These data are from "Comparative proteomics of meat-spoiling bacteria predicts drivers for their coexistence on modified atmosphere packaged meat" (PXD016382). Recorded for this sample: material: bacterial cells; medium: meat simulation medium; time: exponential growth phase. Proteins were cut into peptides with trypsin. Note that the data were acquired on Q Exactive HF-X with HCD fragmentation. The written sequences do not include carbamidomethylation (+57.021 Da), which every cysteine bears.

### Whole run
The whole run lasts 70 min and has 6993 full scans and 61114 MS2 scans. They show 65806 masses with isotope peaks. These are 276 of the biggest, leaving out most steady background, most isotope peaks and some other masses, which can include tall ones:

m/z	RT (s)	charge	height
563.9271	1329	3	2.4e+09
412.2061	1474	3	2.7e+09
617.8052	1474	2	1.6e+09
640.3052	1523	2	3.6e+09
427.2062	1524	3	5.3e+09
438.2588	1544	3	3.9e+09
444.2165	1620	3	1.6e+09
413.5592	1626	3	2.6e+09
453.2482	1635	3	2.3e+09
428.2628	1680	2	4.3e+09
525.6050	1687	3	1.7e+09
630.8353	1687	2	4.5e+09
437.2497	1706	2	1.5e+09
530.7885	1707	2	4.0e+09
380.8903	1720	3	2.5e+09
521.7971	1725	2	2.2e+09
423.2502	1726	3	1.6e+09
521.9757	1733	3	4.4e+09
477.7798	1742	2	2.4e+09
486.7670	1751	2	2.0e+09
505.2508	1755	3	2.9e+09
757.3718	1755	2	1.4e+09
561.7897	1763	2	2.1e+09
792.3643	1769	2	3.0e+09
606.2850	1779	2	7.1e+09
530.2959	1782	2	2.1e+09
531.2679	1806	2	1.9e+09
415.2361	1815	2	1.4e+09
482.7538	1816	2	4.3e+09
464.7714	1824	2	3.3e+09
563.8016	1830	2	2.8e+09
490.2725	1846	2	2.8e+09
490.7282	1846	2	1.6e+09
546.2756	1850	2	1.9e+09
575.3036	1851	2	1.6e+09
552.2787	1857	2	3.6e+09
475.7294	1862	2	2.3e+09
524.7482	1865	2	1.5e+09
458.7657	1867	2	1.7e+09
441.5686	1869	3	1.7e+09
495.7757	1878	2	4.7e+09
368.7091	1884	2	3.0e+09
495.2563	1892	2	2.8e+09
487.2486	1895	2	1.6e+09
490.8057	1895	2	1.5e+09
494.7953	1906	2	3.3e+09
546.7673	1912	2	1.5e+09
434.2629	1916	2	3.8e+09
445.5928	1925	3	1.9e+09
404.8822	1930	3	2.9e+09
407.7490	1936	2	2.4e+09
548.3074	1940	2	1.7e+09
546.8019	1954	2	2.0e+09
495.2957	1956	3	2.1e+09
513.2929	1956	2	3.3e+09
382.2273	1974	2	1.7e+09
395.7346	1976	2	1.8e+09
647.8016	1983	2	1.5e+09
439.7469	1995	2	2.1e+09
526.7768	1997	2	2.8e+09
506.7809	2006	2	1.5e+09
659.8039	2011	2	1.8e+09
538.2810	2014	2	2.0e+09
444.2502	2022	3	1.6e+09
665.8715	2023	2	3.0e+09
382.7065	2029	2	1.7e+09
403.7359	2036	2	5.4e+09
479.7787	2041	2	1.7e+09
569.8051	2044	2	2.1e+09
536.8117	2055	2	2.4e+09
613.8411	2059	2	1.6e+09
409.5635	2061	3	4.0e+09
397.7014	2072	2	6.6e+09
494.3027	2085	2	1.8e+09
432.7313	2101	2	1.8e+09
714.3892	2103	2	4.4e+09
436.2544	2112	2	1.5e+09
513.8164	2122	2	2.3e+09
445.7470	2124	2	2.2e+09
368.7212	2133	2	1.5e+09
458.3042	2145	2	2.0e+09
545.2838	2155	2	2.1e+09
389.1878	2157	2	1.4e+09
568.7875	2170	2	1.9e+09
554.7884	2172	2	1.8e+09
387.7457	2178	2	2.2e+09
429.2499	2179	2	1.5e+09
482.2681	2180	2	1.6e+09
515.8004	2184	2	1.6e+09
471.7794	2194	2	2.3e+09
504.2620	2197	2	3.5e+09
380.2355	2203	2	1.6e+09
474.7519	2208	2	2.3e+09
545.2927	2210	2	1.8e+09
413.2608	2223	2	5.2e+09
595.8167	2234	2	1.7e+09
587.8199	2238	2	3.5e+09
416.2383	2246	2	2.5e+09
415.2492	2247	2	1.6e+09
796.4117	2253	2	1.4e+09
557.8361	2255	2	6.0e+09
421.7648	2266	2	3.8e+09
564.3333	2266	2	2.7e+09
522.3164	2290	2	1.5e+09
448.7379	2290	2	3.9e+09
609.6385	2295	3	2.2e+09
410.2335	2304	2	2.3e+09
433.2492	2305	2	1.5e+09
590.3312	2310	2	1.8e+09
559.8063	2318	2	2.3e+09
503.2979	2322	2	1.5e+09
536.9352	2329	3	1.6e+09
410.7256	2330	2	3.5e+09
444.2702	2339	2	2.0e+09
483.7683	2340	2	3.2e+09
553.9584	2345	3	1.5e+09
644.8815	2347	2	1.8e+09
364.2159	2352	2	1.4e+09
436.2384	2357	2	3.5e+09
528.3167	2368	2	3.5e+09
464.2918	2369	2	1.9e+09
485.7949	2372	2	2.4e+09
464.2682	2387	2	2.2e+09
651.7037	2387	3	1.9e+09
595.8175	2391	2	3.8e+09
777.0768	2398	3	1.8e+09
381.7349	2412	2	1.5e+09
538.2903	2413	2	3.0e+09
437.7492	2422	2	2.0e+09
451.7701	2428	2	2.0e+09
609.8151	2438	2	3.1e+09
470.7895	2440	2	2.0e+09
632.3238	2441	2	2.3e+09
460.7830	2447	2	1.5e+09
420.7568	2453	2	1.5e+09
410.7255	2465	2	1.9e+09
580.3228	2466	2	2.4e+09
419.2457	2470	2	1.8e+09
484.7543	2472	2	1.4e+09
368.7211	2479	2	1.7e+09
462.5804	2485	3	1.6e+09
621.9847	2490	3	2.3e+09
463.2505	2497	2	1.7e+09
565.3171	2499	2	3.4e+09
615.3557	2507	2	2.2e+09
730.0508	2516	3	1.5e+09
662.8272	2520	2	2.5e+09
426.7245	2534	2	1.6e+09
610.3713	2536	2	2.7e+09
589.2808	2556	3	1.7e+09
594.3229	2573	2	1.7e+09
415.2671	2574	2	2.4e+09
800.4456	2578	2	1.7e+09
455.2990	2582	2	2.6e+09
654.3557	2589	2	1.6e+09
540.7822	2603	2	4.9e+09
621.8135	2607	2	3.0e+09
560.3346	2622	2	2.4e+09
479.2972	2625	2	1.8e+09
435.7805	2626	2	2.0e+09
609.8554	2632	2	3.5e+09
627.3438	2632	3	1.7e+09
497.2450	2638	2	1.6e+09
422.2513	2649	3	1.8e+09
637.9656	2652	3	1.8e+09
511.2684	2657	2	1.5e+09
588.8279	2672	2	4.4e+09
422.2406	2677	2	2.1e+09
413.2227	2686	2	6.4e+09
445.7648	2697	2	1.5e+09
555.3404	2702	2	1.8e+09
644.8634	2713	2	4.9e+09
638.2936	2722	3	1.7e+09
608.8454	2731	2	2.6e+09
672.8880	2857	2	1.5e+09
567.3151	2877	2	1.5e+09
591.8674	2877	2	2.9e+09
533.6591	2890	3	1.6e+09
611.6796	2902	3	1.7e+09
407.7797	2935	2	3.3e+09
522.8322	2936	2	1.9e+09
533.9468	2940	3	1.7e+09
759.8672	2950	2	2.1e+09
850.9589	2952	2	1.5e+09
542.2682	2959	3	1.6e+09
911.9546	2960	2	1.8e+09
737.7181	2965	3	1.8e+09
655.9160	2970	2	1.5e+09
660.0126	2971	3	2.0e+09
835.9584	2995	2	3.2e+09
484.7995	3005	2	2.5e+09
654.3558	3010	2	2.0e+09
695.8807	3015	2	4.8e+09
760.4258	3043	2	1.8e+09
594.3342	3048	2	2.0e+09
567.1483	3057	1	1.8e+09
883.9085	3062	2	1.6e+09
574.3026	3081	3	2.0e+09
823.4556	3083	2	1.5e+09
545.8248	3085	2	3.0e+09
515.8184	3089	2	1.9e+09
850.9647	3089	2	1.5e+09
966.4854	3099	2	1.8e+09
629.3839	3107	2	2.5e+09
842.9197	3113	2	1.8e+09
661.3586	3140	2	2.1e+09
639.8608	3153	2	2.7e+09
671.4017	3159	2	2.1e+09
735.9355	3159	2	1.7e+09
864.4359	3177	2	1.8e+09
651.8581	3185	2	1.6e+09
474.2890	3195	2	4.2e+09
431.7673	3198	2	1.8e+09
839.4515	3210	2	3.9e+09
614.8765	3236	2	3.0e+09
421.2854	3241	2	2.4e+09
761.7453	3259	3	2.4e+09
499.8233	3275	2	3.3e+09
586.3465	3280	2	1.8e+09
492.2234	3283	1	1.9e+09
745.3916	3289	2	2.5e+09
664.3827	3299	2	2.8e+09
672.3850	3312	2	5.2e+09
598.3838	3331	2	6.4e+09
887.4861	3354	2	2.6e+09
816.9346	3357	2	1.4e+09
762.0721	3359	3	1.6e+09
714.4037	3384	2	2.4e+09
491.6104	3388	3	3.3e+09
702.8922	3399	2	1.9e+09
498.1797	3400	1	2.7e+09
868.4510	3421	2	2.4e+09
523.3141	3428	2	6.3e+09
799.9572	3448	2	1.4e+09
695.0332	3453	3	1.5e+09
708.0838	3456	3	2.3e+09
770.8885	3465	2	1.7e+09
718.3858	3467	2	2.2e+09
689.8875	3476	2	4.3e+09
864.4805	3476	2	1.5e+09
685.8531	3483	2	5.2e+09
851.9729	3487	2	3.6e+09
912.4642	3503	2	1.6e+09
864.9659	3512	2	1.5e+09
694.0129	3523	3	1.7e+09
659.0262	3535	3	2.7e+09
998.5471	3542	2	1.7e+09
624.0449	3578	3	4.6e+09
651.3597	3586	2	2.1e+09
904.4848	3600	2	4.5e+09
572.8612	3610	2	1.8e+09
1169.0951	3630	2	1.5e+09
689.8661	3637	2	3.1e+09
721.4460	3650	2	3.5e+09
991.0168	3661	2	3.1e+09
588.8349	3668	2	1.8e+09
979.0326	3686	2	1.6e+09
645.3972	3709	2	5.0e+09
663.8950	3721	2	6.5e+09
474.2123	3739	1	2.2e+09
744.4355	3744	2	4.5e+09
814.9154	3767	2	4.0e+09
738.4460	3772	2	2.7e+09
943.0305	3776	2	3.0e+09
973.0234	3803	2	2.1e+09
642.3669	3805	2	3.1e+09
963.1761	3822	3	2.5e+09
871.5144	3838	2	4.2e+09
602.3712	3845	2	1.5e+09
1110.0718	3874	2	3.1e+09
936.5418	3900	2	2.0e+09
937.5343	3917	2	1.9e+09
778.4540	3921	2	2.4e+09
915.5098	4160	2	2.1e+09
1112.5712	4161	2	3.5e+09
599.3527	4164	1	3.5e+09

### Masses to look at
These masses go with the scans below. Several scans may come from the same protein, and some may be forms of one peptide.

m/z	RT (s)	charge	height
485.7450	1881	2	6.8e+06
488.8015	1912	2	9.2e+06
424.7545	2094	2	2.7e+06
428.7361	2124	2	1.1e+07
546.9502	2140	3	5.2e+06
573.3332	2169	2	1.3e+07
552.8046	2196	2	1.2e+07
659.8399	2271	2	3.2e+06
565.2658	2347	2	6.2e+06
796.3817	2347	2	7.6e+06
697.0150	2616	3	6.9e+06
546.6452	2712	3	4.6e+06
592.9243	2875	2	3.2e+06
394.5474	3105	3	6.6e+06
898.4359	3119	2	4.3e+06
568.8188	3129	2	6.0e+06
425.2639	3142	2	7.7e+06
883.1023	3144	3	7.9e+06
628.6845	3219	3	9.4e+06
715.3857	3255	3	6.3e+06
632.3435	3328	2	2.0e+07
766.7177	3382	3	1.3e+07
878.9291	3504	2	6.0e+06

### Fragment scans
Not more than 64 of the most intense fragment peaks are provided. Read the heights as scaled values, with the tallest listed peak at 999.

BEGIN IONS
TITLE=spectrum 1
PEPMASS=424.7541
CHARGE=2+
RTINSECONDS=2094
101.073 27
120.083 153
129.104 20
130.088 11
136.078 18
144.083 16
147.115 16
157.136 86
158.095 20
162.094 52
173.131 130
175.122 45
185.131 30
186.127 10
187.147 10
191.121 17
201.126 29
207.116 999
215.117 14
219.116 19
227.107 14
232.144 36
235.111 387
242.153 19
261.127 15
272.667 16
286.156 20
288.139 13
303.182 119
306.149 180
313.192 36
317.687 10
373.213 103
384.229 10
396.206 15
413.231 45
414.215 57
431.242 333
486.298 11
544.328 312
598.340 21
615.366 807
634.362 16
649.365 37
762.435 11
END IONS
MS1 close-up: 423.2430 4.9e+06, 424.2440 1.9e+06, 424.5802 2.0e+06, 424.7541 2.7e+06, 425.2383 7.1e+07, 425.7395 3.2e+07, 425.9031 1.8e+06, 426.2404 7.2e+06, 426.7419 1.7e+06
Call: no reliable match

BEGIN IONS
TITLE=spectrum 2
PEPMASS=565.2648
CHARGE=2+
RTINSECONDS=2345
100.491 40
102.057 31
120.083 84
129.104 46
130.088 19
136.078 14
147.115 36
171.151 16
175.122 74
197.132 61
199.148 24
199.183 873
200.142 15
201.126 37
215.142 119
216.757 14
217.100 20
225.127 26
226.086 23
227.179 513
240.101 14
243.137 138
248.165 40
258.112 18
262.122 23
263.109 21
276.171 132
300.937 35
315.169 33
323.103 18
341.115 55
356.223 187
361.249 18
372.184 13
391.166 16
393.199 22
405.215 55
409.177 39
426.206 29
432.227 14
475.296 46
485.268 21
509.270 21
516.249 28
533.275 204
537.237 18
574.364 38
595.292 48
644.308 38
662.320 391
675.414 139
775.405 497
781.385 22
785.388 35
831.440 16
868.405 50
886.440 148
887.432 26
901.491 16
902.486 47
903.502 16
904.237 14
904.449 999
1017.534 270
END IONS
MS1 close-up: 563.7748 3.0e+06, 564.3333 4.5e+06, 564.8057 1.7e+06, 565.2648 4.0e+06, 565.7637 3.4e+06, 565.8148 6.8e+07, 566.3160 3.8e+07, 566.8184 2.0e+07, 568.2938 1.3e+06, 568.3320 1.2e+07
Call: FNSWYQER, probability 0.90
Peak identities: 102.06 = imm(E) | 120.08 = imm(F) | 136.08 = imm(Y) | 175.12 = y_1 | 262.12 = b_2 | 432.23 = y_3 | 595.29 = y_4 | 868.41 = y_6
Likely also present: ILEIEQETR (2+, m/z 565.81): 227.18 = b_2 | 276.17 = y_2 | 356.22 = b_3 | 405.22 = y_3 | 533.28 = y_4 | 662.32 = y_5 | 775.41 = y_6 | 904.45 = y_7 | 1017.53 = y_8

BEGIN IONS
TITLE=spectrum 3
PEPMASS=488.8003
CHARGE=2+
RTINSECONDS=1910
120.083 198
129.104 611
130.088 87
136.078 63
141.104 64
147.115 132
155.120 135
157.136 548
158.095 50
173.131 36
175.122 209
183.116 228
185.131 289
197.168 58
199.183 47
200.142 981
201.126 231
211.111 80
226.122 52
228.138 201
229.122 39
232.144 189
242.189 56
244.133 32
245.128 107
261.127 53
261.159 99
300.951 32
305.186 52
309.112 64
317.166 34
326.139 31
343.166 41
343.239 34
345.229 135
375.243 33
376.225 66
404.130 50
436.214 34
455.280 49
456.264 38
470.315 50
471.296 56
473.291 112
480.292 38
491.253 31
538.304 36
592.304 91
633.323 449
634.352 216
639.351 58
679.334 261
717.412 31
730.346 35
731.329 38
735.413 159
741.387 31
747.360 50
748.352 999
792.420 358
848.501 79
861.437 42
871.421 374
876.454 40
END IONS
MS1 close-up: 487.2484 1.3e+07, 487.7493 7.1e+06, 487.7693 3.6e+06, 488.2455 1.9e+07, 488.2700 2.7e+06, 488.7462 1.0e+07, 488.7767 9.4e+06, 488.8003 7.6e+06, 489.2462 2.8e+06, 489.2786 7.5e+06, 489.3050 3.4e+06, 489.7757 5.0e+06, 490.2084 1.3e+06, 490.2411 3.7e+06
Call: KLTPYLNK, probability 0.90
Peak identities: 129.10 = y_1-H2O | 130.09 = y_1-NH3 | 136.08 = imm(Y) | 147.12 = y_1 | 242.19 = b_2 | 244.13 = y_2-NH3 | 261.16 = y_2 | 343.24 = b_3 | 480.29 = precursor-NH3(2+) | 735.41 = y_6 | 848.50 = y_7

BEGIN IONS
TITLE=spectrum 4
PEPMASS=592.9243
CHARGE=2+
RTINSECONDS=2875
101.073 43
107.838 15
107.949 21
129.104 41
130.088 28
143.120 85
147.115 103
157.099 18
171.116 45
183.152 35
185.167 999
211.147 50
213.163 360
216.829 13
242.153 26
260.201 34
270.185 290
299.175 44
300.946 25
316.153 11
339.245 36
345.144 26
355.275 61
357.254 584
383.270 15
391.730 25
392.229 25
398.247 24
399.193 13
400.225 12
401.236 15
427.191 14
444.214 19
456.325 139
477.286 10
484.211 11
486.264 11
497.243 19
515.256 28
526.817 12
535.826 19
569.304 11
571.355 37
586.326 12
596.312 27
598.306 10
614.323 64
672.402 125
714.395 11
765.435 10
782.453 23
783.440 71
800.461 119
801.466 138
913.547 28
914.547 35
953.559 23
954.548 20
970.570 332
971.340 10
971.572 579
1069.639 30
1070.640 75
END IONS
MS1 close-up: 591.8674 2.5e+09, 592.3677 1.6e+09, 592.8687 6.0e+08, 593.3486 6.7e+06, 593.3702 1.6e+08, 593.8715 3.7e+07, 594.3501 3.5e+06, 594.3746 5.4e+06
Call: not identified

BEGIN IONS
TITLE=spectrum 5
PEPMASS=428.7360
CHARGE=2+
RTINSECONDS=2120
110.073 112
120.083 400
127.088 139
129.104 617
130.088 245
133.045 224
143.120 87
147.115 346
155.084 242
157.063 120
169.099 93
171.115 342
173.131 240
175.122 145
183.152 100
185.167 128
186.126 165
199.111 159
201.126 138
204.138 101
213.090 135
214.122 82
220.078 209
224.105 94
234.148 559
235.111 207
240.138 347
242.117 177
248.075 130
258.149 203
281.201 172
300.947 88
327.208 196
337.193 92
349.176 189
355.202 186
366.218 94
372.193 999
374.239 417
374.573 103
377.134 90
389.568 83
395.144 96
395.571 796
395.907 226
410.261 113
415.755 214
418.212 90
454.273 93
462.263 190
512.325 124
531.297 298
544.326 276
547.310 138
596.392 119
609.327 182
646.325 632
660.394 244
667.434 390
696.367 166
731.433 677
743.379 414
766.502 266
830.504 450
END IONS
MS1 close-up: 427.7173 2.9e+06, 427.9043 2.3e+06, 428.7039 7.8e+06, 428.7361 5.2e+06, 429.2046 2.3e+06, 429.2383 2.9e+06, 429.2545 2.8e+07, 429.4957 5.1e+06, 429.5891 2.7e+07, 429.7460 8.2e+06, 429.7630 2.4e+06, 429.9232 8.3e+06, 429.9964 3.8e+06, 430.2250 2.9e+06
Call: LPDLNER, probability 0.98
Peak identities: 175.12 = y_1 | 183.15 = a_2 | 372.19 = y_6(2+) | 418.21 = y_3 | 531.30 = y_4 | 646.33 = y_5 | 743.38 = y_6
Likely also present: CSFLDSK (2+, m/z 428.70): 147.12 = y_1 | 234.15 = y_2 | 248.08 = b_2 | 349.18 = y_3 | 395.14 = b_3 | 462.26 = y_4 | 696.37 = y_6

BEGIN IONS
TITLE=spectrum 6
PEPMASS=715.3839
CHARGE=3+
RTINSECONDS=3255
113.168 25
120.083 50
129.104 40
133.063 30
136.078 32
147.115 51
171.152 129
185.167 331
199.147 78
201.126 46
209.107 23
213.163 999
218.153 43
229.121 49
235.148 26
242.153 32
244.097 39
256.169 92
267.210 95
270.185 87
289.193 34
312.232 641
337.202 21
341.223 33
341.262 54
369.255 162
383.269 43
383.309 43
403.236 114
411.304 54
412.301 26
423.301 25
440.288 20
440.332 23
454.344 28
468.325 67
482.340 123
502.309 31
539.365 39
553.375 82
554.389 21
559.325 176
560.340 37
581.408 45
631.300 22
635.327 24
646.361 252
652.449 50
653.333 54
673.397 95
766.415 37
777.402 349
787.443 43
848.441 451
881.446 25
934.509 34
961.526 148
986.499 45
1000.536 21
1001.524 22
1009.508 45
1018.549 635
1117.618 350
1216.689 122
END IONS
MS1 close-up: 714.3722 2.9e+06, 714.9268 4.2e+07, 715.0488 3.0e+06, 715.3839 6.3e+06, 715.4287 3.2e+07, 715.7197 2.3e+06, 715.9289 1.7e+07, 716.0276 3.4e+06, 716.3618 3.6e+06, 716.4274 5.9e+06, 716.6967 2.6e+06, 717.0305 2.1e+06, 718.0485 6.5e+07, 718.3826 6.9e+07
Call: AHTETLLDQLSFNPSTAAVK at M+1, probability 0.90
Peak identities: 120.08 = imm(F) | 129.10 = y_1-H2O | 147.12 = y_1 | 209.11 = b_2 | 337.20 = y_7(2+) | 635.33 = b_6-H2O | 653.33 = b_6 | 673.40 = y_7 | 766.42 = b_7 | 787.44 = y_8 | 881.45 = b_8 | 934.51 = y_9 | 1009.51 = b_9 | 1117.62 = y_11-NH3

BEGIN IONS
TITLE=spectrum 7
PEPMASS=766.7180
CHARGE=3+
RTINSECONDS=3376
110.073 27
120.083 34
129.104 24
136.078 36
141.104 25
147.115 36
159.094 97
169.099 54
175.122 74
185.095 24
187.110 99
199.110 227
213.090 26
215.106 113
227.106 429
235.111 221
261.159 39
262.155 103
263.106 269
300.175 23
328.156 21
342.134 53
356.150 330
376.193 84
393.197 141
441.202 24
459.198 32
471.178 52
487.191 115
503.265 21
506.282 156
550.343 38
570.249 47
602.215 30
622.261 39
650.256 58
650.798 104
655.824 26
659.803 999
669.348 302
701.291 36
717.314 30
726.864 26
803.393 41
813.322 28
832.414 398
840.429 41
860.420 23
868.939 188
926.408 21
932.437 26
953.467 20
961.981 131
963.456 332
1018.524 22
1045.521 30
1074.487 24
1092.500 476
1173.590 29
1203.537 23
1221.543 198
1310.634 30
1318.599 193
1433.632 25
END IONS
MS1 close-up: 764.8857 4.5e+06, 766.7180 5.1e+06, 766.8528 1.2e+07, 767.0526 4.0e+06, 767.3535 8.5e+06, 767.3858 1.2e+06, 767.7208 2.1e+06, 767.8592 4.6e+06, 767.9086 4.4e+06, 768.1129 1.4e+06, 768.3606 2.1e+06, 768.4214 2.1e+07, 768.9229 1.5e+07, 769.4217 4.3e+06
Call: DFLWGGAVAAHQLEGGWNQGGK, probability 0.99
Peak identities: 110.07 = imm(H) | 120.08 = imm(F) | 129.10 = y_1-H2O | 147.12 = y_1 | 159.09 = imm(W) | 187.11 = y_2-NH3 | 235.11 = a_2 | 261.16 = y_3 | 263.11 = b_2 | 376.19 = b_3 | 503.27 = y_5 | 655.82 = y_12(2+) | 726.86 = y_14(2+) | 803.39 = y_8 | 840.43 = y_17(2+) | 860.42 = y_18-NH3(2+) | 868.94 = y_18(2+) | 932.44 = y_9 | 953.47 = y_19-NH3(2+) | 961.98 = y_19(2+) | 1018.52 = y_20(2+) | 1045.52 = y_10 | 1173.59 = y_11 | 1310.63 = y_12
Likely also present: VDPEEMYYLMSR (2+, m/z 766.85): 175.12 = y_1 | 215.11 = b_2 | 262.16 = y_2 | 393.20 = y_3 | 441.20 = b_4 | 506.28 = y_4 | 570.25 = b_5 | 669.35 = y_5 | 701.29 = b_6 | 832.41 = y_6 | 963.46 = y_7 | 1092.50 = y_8 | 1221.54 = y_9 | 1318.60 = y_10 | 1433.63 = y_11

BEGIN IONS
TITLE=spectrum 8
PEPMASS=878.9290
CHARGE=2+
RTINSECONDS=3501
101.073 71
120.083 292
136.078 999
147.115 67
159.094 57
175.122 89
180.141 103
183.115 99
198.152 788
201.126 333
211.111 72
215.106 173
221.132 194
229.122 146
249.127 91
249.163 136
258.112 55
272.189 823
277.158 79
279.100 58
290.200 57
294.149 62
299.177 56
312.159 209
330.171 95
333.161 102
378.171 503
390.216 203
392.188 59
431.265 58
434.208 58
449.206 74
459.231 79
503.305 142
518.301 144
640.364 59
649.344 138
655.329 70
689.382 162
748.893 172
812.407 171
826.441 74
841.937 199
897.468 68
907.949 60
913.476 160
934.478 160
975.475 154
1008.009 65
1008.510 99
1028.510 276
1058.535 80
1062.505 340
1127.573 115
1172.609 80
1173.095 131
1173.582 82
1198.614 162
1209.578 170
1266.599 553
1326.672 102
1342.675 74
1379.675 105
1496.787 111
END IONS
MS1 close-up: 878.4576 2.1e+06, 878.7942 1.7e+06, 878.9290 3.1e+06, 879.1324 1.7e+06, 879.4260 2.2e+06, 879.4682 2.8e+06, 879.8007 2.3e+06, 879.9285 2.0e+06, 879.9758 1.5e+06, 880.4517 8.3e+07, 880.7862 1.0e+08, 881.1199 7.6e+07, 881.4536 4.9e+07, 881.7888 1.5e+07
Call: VDYLGFSYYMSNAVK, probability 0.99
Peak identities: 120.08 = imm(F) | 136.08 = imm(Y) | 147.12 = y_1 | 215.11 = b_2 | 378.17 = b_3 | 392.19 = int DYL | 431.27 = y_4 | 449.21 = int DYLG | 518.30 = y_5 | 649.34 = y_6 | 812.41 = y_7 | 975.48 = y_8 | 1062.51 = y_9 | 1209.58 = y_10 | 1266.60 = y_11 | 1379.68 = y_12

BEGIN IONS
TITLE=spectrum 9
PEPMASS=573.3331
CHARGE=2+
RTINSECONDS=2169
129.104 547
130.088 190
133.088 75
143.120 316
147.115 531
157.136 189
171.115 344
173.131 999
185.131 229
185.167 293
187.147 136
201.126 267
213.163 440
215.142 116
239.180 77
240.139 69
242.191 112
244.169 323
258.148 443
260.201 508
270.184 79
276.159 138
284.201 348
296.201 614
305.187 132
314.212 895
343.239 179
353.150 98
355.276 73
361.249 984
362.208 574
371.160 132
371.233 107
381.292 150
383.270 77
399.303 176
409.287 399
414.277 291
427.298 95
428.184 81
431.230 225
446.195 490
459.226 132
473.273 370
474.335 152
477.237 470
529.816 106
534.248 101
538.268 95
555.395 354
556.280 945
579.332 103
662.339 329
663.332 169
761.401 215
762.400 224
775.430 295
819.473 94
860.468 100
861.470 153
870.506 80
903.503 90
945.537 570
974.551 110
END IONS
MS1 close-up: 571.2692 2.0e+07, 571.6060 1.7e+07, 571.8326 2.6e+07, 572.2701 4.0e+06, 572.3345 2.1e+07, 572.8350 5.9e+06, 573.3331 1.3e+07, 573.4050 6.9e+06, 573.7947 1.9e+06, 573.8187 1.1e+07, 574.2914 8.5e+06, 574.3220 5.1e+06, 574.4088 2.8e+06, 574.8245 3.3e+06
Call: SLGLLKEEEK, probability 0.99
Peak identities: 129.10 = y_1-H2O | 130.09 = y_1-NH3 | 147.12 = y_1 | 173.13 = a_2 | 201.13 = b_2 | 240.14 = b_3-H2O | 258.15 = b_3 | 276.16 = y_2 | 284.20 = int LGL | 343.24 = a_4 | 355.28 = int LLK | 371.23 = b_4 | 473.27 = y_8(2+) | 529.82 = y_9(2+) | 534.25 = y_4 | 662.34 = y_5 | 775.43 = y_6 | 870.51 = b_8 | 945.54 = y_8

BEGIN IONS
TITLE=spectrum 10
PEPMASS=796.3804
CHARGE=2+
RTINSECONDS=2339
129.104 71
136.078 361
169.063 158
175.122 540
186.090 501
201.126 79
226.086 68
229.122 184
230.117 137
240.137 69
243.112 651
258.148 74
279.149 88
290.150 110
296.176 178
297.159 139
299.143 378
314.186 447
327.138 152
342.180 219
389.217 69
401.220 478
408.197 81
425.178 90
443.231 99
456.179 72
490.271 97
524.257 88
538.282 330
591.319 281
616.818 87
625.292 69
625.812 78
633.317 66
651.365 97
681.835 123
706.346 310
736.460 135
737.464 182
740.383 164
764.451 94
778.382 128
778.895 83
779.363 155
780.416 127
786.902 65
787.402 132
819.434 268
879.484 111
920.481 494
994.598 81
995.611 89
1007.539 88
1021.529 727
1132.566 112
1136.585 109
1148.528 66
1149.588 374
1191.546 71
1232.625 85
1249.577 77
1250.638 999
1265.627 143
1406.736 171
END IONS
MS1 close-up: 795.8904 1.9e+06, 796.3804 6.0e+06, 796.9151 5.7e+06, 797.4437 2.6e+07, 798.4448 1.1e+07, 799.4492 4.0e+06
Call: YYEEQDLIHPER, probability 0.90
Peak identities: 136.08 = imm(Y) | 175.12 = y_1 | 299.14 = a_2 | 327.14 = b_2 | 401.22 = y_3 | 456.18 = b_3 | 538.28 = y_4 | 633.32 = y_10(2+) | 651.37 = y_5 | 764.45 = y_6 | 879.48 = y_7 | 1007.54 = y_8 | 1136.59 = y_9 | 1191.55 = b_9 | 1265.63 = y_10
Likely also present: GQGVTQTTLDTTVDR (2+, m/z 796.41): 186.09 = b_2 | 243.11 = b_3 | 290.15 = y_2 | 342.18 = b_4 | 389.22 = y_3 | 443.23 = b_5 | 490.27 = y_4 | 591.32 = y_5 | 706.35 = y_6 | 819.43 = y_7 | 920.48 = y_8 | 1021.53 = y_9 | 1149.59 = y_10 | 1250.64 = y_11 | 1406.74 = y_13

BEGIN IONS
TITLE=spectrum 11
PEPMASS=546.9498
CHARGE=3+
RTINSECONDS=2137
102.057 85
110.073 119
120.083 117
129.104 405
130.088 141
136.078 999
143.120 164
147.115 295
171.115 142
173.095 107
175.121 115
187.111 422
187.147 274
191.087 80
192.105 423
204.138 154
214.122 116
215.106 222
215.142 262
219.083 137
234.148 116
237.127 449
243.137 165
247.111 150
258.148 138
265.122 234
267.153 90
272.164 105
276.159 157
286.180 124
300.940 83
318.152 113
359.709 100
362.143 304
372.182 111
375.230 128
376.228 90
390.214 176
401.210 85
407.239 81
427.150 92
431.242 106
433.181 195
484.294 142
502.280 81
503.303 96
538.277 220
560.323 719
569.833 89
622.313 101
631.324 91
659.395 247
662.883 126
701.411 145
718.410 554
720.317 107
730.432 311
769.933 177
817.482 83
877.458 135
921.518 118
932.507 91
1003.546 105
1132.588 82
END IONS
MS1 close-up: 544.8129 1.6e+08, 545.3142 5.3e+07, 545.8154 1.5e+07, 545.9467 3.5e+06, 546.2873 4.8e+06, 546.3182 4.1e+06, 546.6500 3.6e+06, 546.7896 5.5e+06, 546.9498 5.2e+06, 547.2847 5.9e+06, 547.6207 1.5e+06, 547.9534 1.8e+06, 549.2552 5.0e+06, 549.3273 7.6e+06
Call: YTIEEADVPHHLSK, probability 0.99
Peak identities: 102.06 = imm(E) | 110.07 = imm(H) | 129.10 = y_1-H2O | 130.09 = y_1-NH3 | 136.08 = imm(Y) | 147.12 = y_1 | 234.15 = y_2 | 237.13 = a_2 | 247.11 = b_2-H2O | 265.12 = b_2 | 359.71 = y_6(2+) | 372.18 = int IEE | 484.29 = y_4 | 502.28 = y_9(2+) | 622.31 = y_11-H2O(2+) | 631.32 = y_11(2+) | 718.41 = y_6 | 817.48 = y_7 | 932.51 = y_8 | 1003.55 = y_9 | 1132.59 = y_10
Likely also present: DVM(+15.99)AVGISQR (2+, m/z 546.29): 175.12 = y_1 | 215.11 = b_2 | 362.14 = b_3 | 390.21 = y_3 | 433.18 = b_4 | 503.30 = y_4 | 560.32 = y_5 | 659.40 = y_6 | 730.43 = y_7

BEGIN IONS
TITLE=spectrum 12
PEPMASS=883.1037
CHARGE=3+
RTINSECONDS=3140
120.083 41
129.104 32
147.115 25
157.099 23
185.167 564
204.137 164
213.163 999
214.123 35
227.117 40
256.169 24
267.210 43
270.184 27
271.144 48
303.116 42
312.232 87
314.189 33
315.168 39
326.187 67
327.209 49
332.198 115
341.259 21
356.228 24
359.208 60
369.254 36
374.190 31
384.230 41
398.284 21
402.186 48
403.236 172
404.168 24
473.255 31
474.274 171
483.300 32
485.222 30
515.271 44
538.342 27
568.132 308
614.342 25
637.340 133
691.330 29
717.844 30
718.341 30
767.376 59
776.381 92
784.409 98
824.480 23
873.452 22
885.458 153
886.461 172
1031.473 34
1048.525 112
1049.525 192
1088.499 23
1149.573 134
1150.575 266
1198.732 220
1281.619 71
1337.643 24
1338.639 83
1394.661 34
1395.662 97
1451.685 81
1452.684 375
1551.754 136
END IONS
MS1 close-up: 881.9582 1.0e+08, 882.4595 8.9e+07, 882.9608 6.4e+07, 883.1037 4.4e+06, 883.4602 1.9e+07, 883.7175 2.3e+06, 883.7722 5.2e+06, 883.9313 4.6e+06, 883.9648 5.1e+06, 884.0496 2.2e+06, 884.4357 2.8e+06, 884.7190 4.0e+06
Call: ILHAEFLSVSGFSGNGPDQSMNPSR, probability 0.90
Peak identities: 120.08 = imm(F) | 359.21 = y_3 | 473.26 = y_4 | 691.33 = y_6 | 824.48 = b_7 | 1031.47 = y_9 | 1088.50 = y_10
Likely also present: VLVGGGMTYTFYAAQGK (2+, m/z 881.96): 147.12 = y_1 | 204.14 = y_2 | 213.16 = b_2 | 312.23 = b_3 | 332.20 = y_3 | 369.25 = b_4 | 403.24 = y_4 | 474.27 = y_5 | 483.30 = b_6 | 614.34 = b_7 | 637.34 = y_6 | 784.41 = y_7 | 885.46 = y_8 | 1048.53 = y_9 | 1149.57 = y_10 | 1337.64 = y_12 | 1394.66 = y_13 | 1451.69 = y_14

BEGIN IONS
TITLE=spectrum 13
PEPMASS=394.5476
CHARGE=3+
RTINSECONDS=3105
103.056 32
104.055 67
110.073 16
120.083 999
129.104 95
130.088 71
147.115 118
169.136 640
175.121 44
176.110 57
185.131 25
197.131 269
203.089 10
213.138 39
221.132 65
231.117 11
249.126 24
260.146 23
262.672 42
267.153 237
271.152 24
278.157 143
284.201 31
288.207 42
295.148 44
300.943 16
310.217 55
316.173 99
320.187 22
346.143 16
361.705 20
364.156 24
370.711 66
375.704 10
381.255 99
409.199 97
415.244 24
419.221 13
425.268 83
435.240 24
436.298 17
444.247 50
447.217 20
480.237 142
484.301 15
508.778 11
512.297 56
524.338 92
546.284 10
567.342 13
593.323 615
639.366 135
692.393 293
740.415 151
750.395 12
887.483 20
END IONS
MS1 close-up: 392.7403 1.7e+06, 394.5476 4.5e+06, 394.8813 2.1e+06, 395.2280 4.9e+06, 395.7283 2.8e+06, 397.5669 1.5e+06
Call: FFFTDVHIR, probability 0.99
Peak identities: 110.07 = imm(H) | 120.08 = imm(F) | 175.12 = y_1 | 213.14 = y_3(2+) | 262.67 = y_4(2+) | 267.15 = a_2 | 288.21 = y_2 | 295.15 = b_2 | 320.19 = y_5(2+) | 346.14 = int FTD-H2O | 361.71 = y_6-H2O(2+) | 364.16 = int FTD | 370.71 = y_6(2+) | 425.27 = y_3 | 435.24 = y_7-H2O(2+) | 444.25 = y_7(2+) | 508.78 = y_8-H2O(2+) | 524.34 = y_4 | 639.37 = y_5 | 740.42 = y_6 | 887.48 = y_7

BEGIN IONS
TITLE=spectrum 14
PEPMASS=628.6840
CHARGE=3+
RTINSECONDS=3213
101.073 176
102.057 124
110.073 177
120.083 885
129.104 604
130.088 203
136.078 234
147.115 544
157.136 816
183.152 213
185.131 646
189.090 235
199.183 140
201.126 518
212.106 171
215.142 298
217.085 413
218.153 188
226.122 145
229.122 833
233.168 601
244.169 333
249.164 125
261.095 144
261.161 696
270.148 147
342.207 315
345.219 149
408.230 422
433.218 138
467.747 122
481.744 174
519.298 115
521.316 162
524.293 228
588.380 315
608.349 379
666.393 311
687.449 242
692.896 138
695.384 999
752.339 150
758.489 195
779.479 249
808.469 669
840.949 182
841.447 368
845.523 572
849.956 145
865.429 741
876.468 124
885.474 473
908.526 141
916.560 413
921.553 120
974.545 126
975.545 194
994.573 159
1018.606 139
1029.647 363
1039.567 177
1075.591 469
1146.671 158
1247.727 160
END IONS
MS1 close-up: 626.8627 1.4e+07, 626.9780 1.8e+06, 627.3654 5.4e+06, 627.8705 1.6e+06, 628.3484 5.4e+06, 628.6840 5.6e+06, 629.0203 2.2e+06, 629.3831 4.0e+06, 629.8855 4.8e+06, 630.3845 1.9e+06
Call: IAQDAHTAGPILSSLFNK at M+1, probability 0.99
Peak identities: 101.07 = imm(Q) | 110.07 = imm(H) | 120.08 = imm(F) | 129.10 = y_1-H2O | 130.09 = y_1-NH3 | 147.12 = y_1 | 157.14 = a_2 | 185.13 = b_2 | 201.13 = int LS | 226.12 = int AGP | 261.16 = y_2 | 408.23 = y_3 | 433.22 = b_9(2+) | 481.74 = b_10(2+) | 521.32 = y_4 | 608.35 = y_5 | 692.90 = y_13(2+) | 695.38 = y_6 | 808.47 = y_7 | 840.95 = y_16-H2O(2+) | 841.45 = y_16-NH3(2+) | 849.96 = y_16(2+) | 865.43 = b_9 | 876.47 = y_17-H2O(2+) | 885.47 = y_17(2+) | 921.55 = y_8 | 1018.61 = y_9 | 1146.67 = y_11 | 1247.73 = y_12

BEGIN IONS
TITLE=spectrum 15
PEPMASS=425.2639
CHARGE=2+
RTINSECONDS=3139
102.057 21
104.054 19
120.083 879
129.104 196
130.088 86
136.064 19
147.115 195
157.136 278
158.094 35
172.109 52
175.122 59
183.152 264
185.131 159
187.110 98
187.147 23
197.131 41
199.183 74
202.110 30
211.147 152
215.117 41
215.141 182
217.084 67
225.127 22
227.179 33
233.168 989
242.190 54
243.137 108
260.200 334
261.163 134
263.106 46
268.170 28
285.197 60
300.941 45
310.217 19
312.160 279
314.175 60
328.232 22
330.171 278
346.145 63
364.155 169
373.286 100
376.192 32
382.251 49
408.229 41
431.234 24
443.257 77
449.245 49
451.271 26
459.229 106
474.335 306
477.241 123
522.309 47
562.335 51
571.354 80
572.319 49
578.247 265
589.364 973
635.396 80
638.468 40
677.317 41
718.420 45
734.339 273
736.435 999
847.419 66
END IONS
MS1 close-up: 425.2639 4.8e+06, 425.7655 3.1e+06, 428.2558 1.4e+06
Call: LFDTLLK, probability 0.99
Peak identities: 120.08 = imm(F) | 129.10 = y_1-H2O | 130.09 = y_1-NH3 | 147.12 = y_1 | 187.15 = int TL-CO | 197.13 = int TL-H2O | 199.18 = int LL-CO | 215.14 = int TL | 217.08 = int DT | 227.18 = int LL | 233.17 = a_2 | 242.19 = y_2-H2O | 260.20 = y_2 | 261.16 = b_2 | 263.11 = int FD | 312.16 = int DTL-H2O | 330.17 = int DTL | 346.15 = int FDT-H2O | 364.16 = int FDT | 373.29 = y_3 | 376.19 = b_3 | 443.26 = int DTLL | 449.25 = a_4 | 459.23 = b_4-H2O | 474.34 = y_4 | 477.24 = b_4 | 571.35 = y_5-H2O | 572.32 = b_5-H2O | 589.36 = y_5 | 718.42 = y_6-H2O | 736.44 = y_6

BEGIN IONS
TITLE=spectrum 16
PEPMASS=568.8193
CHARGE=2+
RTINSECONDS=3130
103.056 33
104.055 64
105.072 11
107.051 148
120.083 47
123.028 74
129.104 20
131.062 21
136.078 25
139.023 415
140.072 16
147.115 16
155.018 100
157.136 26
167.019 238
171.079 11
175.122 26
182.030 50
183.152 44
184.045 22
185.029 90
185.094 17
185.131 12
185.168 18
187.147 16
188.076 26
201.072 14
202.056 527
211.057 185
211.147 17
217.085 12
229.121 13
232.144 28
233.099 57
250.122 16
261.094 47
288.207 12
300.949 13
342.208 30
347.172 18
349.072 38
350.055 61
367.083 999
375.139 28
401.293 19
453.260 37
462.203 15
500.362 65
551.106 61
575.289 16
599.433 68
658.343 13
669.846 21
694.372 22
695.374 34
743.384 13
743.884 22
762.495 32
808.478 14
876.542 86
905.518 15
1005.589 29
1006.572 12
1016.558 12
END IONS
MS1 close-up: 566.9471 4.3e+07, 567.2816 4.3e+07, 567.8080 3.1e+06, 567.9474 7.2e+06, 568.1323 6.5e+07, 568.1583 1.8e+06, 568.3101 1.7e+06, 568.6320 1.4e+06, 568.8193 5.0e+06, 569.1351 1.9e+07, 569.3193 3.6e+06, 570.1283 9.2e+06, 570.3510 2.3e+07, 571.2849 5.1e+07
Call: MENYVVLLR, probability 0.90
Peak identities: 104.06 = imm(M) | 136.08 = imm(Y) | 175.12 = y_1 | 233.10 = a_2 | 261.09 = b_2 | 288.21 = y_2 | 375.14 = b_3 | 401.29 = y_3 | 500.36 = y_4 | 599.43 = y_5 | 762.50 = y_6 | 876.54 = y_7 | 1005.59 = y_8

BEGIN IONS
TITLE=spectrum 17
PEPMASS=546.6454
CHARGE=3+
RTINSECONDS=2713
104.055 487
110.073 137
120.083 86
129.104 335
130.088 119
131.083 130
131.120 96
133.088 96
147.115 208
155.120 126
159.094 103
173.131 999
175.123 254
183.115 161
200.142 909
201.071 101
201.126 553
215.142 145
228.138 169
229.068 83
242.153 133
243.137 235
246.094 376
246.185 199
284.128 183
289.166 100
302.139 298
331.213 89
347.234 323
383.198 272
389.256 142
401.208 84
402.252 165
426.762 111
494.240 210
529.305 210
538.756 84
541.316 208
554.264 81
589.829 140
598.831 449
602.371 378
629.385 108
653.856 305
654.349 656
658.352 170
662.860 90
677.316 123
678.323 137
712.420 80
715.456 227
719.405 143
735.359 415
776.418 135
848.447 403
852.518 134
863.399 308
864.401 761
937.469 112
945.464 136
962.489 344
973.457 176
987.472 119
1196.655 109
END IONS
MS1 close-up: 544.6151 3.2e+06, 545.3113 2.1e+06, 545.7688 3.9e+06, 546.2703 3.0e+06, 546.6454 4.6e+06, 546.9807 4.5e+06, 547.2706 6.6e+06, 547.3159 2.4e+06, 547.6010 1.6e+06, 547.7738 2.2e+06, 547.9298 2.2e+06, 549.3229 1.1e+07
Call: SLIQN(+0.98)GATHITVLNR, probability 0.99
Peak identities: 110.07 = imm(H) | 173.13 = a_2 | 175.12 = y_1 | 183.12 = b_2-H2O | 201.13 = b_2 | 289.17 = y_2 | 402.25 = y_3 | 426.76 = y_7(2+) | 541.32 = y_10(2+) | 589.83 = y_11-H2O(2+) | 598.83 = y_11(2+) | 602.37 = y_5 | 653.86 = y_12-H2O(2+) | 654.35 = y_12-NH3(2+) | 662.86 = y_12(2+) | 715.46 = y_6 | 719.41 = y_13(2+) | 852.52 = y_7 | 1196.66 = y_11

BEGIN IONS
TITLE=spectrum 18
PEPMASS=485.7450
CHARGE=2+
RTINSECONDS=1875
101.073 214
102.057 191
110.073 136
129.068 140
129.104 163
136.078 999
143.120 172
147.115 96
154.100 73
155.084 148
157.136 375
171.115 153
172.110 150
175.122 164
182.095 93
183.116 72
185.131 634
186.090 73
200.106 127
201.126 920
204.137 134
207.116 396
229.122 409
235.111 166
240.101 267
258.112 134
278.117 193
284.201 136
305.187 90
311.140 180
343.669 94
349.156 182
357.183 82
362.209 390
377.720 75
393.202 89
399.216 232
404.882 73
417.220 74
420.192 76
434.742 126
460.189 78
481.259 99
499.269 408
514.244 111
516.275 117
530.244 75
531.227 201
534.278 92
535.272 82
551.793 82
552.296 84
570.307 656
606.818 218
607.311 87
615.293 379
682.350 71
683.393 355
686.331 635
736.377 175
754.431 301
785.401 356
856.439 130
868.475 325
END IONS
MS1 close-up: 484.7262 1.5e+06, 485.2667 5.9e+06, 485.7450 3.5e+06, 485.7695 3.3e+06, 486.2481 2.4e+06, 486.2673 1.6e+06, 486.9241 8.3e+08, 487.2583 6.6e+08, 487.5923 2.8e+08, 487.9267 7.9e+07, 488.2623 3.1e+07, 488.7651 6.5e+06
Call: YATTVMER, probability 0.85
Peak identities: 136.08 = imm(Y) | 175.12 = y_1 | 207.12 = a_2 | 235.11 = b_2 | 534.28 = y_4 | 736.38 = y_6

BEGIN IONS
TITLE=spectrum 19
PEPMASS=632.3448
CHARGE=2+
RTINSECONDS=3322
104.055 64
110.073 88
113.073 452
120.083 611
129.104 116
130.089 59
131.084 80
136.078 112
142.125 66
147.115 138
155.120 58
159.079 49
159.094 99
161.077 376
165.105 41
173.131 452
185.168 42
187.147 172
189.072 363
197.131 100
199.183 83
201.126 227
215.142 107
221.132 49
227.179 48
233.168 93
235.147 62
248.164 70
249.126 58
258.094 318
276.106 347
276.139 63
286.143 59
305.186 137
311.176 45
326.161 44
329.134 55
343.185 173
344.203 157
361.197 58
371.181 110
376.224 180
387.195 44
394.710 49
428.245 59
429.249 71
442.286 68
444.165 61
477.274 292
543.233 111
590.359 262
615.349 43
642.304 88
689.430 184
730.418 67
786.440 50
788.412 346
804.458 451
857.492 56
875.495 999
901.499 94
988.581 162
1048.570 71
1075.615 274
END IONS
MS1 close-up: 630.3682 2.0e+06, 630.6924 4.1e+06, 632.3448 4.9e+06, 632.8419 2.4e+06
Call: GMSIADVLTAGTK, probability 0.99
Peak identities: 104.06 = imm(M) | 129.10 = y_1-H2O | 130.09 = y_1-NH3 | 131.08 = int GT-CO | 147.12 = y_1 | 159.08 = int GT | 161.08 = a_2 | 173.13 = int SI-CO | 187.15 = int LT-CO | 189.07 = b_2 | 197.13 = int LT-H2O | 201.13 = int SI | 215.14 = int LT | 248.16 = y_2 | 258.09 = b_3-H2O | 276.11 = b_3 | 286.14 = int ADV | 305.19 = y_3 | 371.18 = b_4-H2O | 376.22 = y_4 | 387.20 = int SIAD | 429.25 = y_9-H2O(2+) | 477.27 = y_5 | 590.36 = y_6 | 689.43 = y_7 | 786.44 = y_8-H2O | 804.46 = y_8 | 857.49 = y_9-H2O | 875.50 = y_9 | 988.58 = y_10 | 1075.62 = y_11

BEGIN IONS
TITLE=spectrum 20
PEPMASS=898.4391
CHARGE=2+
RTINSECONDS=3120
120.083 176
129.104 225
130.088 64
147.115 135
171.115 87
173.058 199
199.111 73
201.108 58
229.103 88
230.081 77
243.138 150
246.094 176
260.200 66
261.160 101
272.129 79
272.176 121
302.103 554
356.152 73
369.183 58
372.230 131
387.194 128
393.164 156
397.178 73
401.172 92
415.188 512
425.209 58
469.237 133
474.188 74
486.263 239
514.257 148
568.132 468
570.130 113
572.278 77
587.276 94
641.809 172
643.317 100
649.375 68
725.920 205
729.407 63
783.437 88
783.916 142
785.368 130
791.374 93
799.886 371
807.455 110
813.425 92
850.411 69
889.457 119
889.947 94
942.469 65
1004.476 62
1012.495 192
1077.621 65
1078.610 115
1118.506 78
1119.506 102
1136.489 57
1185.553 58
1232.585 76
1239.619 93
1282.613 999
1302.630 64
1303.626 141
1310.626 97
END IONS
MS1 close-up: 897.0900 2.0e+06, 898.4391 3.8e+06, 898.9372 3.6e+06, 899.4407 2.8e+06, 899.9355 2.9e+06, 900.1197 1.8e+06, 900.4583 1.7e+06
Call: GDELVPNEEGLAFYDK, probability 0.99
Peak identities: 120.08 = imm(F) | 129.10 = y_1-H2O | 130.09 = y_1-NH3 | 147.12 = y_1 | 173.06 = b_2 | 302.10 = b_3 | 387.19 = a_4 | 397.18 = b_4-H2O | 415.19 = b_4 | 425.21 = y_3 | 486.26 = a_5 | 514.26 = b_5 | 572.28 = y_4 | 641.81 = y_11(2+) | 643.32 = y_5 | 813.43 = y_7 | 942.47 = y_8 | 1185.55 = y_10 | 1282.61 = y_11

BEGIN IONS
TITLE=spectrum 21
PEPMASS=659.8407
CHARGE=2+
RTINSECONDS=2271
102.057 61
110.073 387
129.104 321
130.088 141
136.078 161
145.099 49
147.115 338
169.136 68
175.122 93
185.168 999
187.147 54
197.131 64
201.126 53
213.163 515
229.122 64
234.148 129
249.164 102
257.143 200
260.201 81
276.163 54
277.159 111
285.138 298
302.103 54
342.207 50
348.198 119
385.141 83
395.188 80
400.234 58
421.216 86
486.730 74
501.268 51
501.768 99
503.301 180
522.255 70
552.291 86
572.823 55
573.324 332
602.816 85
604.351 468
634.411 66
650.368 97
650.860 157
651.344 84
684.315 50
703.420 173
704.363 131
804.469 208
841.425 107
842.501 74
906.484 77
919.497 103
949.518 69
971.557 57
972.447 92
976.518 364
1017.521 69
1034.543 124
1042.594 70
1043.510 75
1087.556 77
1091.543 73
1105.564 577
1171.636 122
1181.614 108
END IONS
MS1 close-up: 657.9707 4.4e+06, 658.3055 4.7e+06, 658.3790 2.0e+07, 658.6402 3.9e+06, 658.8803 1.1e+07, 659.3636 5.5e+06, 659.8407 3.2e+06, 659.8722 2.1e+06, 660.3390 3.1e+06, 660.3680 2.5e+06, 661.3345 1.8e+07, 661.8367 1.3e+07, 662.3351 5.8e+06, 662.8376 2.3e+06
Call: HFQSVMNQLSK, probability 0.99
Peak identities: 110.07 = imm(H) | 129.10 = y_1-H2O | 130.09 = y_1-NH3 | 147.12 = y_1 | 234.15 = y_2 | 257.14 = a_2 | 285.14 = b_2 | 395.19 = b_3-H2O | 486.73 = b_8(2+) | 906.48 = y_8 | 972.45 = b_8 | 1017.52 = y_9-NH3 | 1034.54 = y_9 | 1181.61 = y_10
Likely also present: LVEGDTVTGTVAR (2+, m/z 659.36): 175.12 = y_1 | 213.16 = b_2 | 342.21 = b_3 | 503.30 = y_5 | 604.35 = y_6 | 703.42 = y_7 | 804.47 = y_8 | 919.50 = y_9 | 976.52 = y_10 | 1105.56 = y_11

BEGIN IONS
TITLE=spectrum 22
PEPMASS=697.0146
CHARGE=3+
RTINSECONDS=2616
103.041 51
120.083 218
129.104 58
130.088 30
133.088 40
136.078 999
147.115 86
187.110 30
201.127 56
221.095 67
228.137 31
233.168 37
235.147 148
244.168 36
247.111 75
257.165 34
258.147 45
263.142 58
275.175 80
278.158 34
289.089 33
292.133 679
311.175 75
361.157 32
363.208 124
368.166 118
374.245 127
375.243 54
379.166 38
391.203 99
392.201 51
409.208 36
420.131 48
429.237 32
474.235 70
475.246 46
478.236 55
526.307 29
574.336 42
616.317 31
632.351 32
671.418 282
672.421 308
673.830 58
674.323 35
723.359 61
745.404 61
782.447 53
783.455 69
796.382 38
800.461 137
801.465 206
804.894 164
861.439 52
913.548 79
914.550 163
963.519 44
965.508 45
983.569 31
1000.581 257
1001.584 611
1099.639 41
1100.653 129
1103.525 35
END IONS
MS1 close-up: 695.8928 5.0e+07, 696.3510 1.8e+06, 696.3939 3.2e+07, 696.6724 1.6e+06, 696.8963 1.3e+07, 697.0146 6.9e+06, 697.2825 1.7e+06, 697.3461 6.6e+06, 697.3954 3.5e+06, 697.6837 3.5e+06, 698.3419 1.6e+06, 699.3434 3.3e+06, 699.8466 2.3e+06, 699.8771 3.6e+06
Call: YGFIYVDKDNEGNGTLQR, probability 0.90
Peak identities: 120.08 = imm(F) | 136.08 = imm(Y) | 221.10 = b_2 | 368.17 = b_3 | 574.34 = y_5 | 616.32 = y_11(2+) | 673.83 = y_12(2+) | 723.36 = y_13(2+) | 745.40 = y_7 | 796.38 = y_14-NH3(2+) | 804.89 = y_14(2+) | 861.44 = y_15(2+) | 1103.53 = y_10
Likely also present: GAYVSIEPTVVQK (2+, m/z 695.89): 147.12 = y_1 | 275.18 = y_2 | 292.13 = b_3 | 374.25 = y_3 | 391.20 = b_4 | 478.24 = b_5 | 671.42 = y_6 | 800.46 = y_7 | 913.55 = y_8 | 1000.58 = y_9

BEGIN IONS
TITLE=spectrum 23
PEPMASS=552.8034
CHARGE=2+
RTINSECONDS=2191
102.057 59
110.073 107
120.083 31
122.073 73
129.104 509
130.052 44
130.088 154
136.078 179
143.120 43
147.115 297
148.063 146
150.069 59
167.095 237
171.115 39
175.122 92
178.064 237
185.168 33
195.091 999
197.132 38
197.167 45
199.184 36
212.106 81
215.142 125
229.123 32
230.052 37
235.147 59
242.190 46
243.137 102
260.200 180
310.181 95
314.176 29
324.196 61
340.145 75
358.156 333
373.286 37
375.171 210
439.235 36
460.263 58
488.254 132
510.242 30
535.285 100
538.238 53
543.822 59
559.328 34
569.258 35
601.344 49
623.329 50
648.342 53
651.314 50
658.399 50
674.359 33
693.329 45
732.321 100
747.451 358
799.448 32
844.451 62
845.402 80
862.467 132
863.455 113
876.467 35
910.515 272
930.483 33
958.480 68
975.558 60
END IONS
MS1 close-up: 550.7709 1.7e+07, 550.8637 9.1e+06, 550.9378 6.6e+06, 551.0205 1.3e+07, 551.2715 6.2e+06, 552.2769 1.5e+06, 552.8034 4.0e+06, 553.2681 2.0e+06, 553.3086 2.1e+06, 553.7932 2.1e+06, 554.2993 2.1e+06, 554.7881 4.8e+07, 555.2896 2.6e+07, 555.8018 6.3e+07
Call: GHYPNYILK, probability 0.99
Peak identities: 110.07 = imm(H) | 129.10 = y_1-H2O | 130.09 = y_1-NH3 | 136.08 = imm(Y) | 147.12 = y_1 | 167.10 = a_2 | 195.09 = b_2 | 212.11 = int PN | 242.19 = y_2-H2O | 260.20 = y_2 | 340.15 = b_3-H2O | 358.16 = b_3 | 373.29 = y_3 | 375.17 = int YPN | 488.25 = int PNYI | 538.24 = int YPNY | 569.26 = b_5 | 601.34 = int PNYIL | 732.32 = b_6 | 747.45 = y_6 | 845.40 = b_7 | 910.52 = y_7

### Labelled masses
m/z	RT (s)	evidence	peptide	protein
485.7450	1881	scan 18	YATTVMER	6-phospho-beta-glucosidase (A0AAW8RBZ5)
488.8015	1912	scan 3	KLTPYLNK	DUF1697 domain-containing protein (A0A2R8A0S4)
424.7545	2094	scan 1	unlabelled	-
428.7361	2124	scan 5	LPDLNER	hemA
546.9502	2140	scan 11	YTIEEADVPHHLSK	hemA
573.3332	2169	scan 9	SLGLLKEEEK	hemA
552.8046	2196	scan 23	GHYPNYILK	6-phospho-beta-glucosidase (A0AAW8RBZ5)
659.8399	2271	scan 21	HFQSVMNQLSK	hemA
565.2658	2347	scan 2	FNSWYQER	hemA
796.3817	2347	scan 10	YYEEQDLIHPER	MerR family transcriptional regulator (A0A2R7ZZG1)
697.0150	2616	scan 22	YGFIYVDKDNEGNGTLQR	6-phospho-beta-glucosidase (A0AAW8RBZ5)
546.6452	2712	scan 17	SLIQN(+0.98)GATHITVLNR	hemA
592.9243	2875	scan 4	unlabelled	-
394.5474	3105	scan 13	FFFTDVHIR	6-phospho-beta-glucosidase (A0AAW8RBZ5)
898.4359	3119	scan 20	GDELVPNEEGLAFYDK	6-phospho-beta-glucosidase (A0AAW8RBZ5)
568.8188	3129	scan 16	MENYVVLLR	DUF1697 domain-containing protein (A0A2R8A0S4)
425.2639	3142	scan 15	LFDTLLK	6-phospho-beta-glucosidase (A0AAW8RBZ5)
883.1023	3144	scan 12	ILHAEFLSVSGFSGNGPDQSMNPSR	MerR family transcriptional regulator (A0A2R7ZZG1)
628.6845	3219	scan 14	IAQDAHTAGPILSSLFNK at M+1	hemA
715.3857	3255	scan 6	AHTETLLDQLSFNPSTAAVK at M+1	hemA
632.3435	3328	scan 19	GMSIADVLTAGTK	6-phospho-beta-glucosidase (A0AAW8RBZ5)
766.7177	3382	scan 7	DFLWGGAVAAHQLEGGWNQGGK	6-phospho-beta-glucosidase (A0AAW8RBZ5)
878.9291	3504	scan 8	VDYLGFSYYMSNAVK	6-phospho-beta-glucosidase (A0AAW8RBZ5)

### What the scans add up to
- Scans 2, 5, 6, 9, 11, 14, 17 and 21: 8 peptides of Glutamyl-tRNA reductase (hemA, A0A7Z8CY61). These scans cover residues 21-34, 127-144, 152-171, 200-214, 348-355, 383-389, 397-407 and 435-444 of its 461 residues.
- Scans 3 and 16: 2 peptides of DUF1697 domain-containing protein (CKN69_09855, A0A2R8A0S4). These scans cover residues 1-9 and 150-157 of its 180 residues.
- Scans 7, 8, 13, 15, 18, 19, 20, 22 and 23: 9 peptides of 6-phospho-beta-glucosidase (MX635_08905, A0AAW8RBZ5). These scans cover residues 7-41, 97-119, 156-163, 264-281, 305-319 and 441-458 of its 478 residues.
- Scans 10 and 12: 2 peptides of MerR family transcriptional regulator (CKN69_07910, A0A2R7ZZG1). These scans cover residues 31-42 and 104-128 of its 130 residues.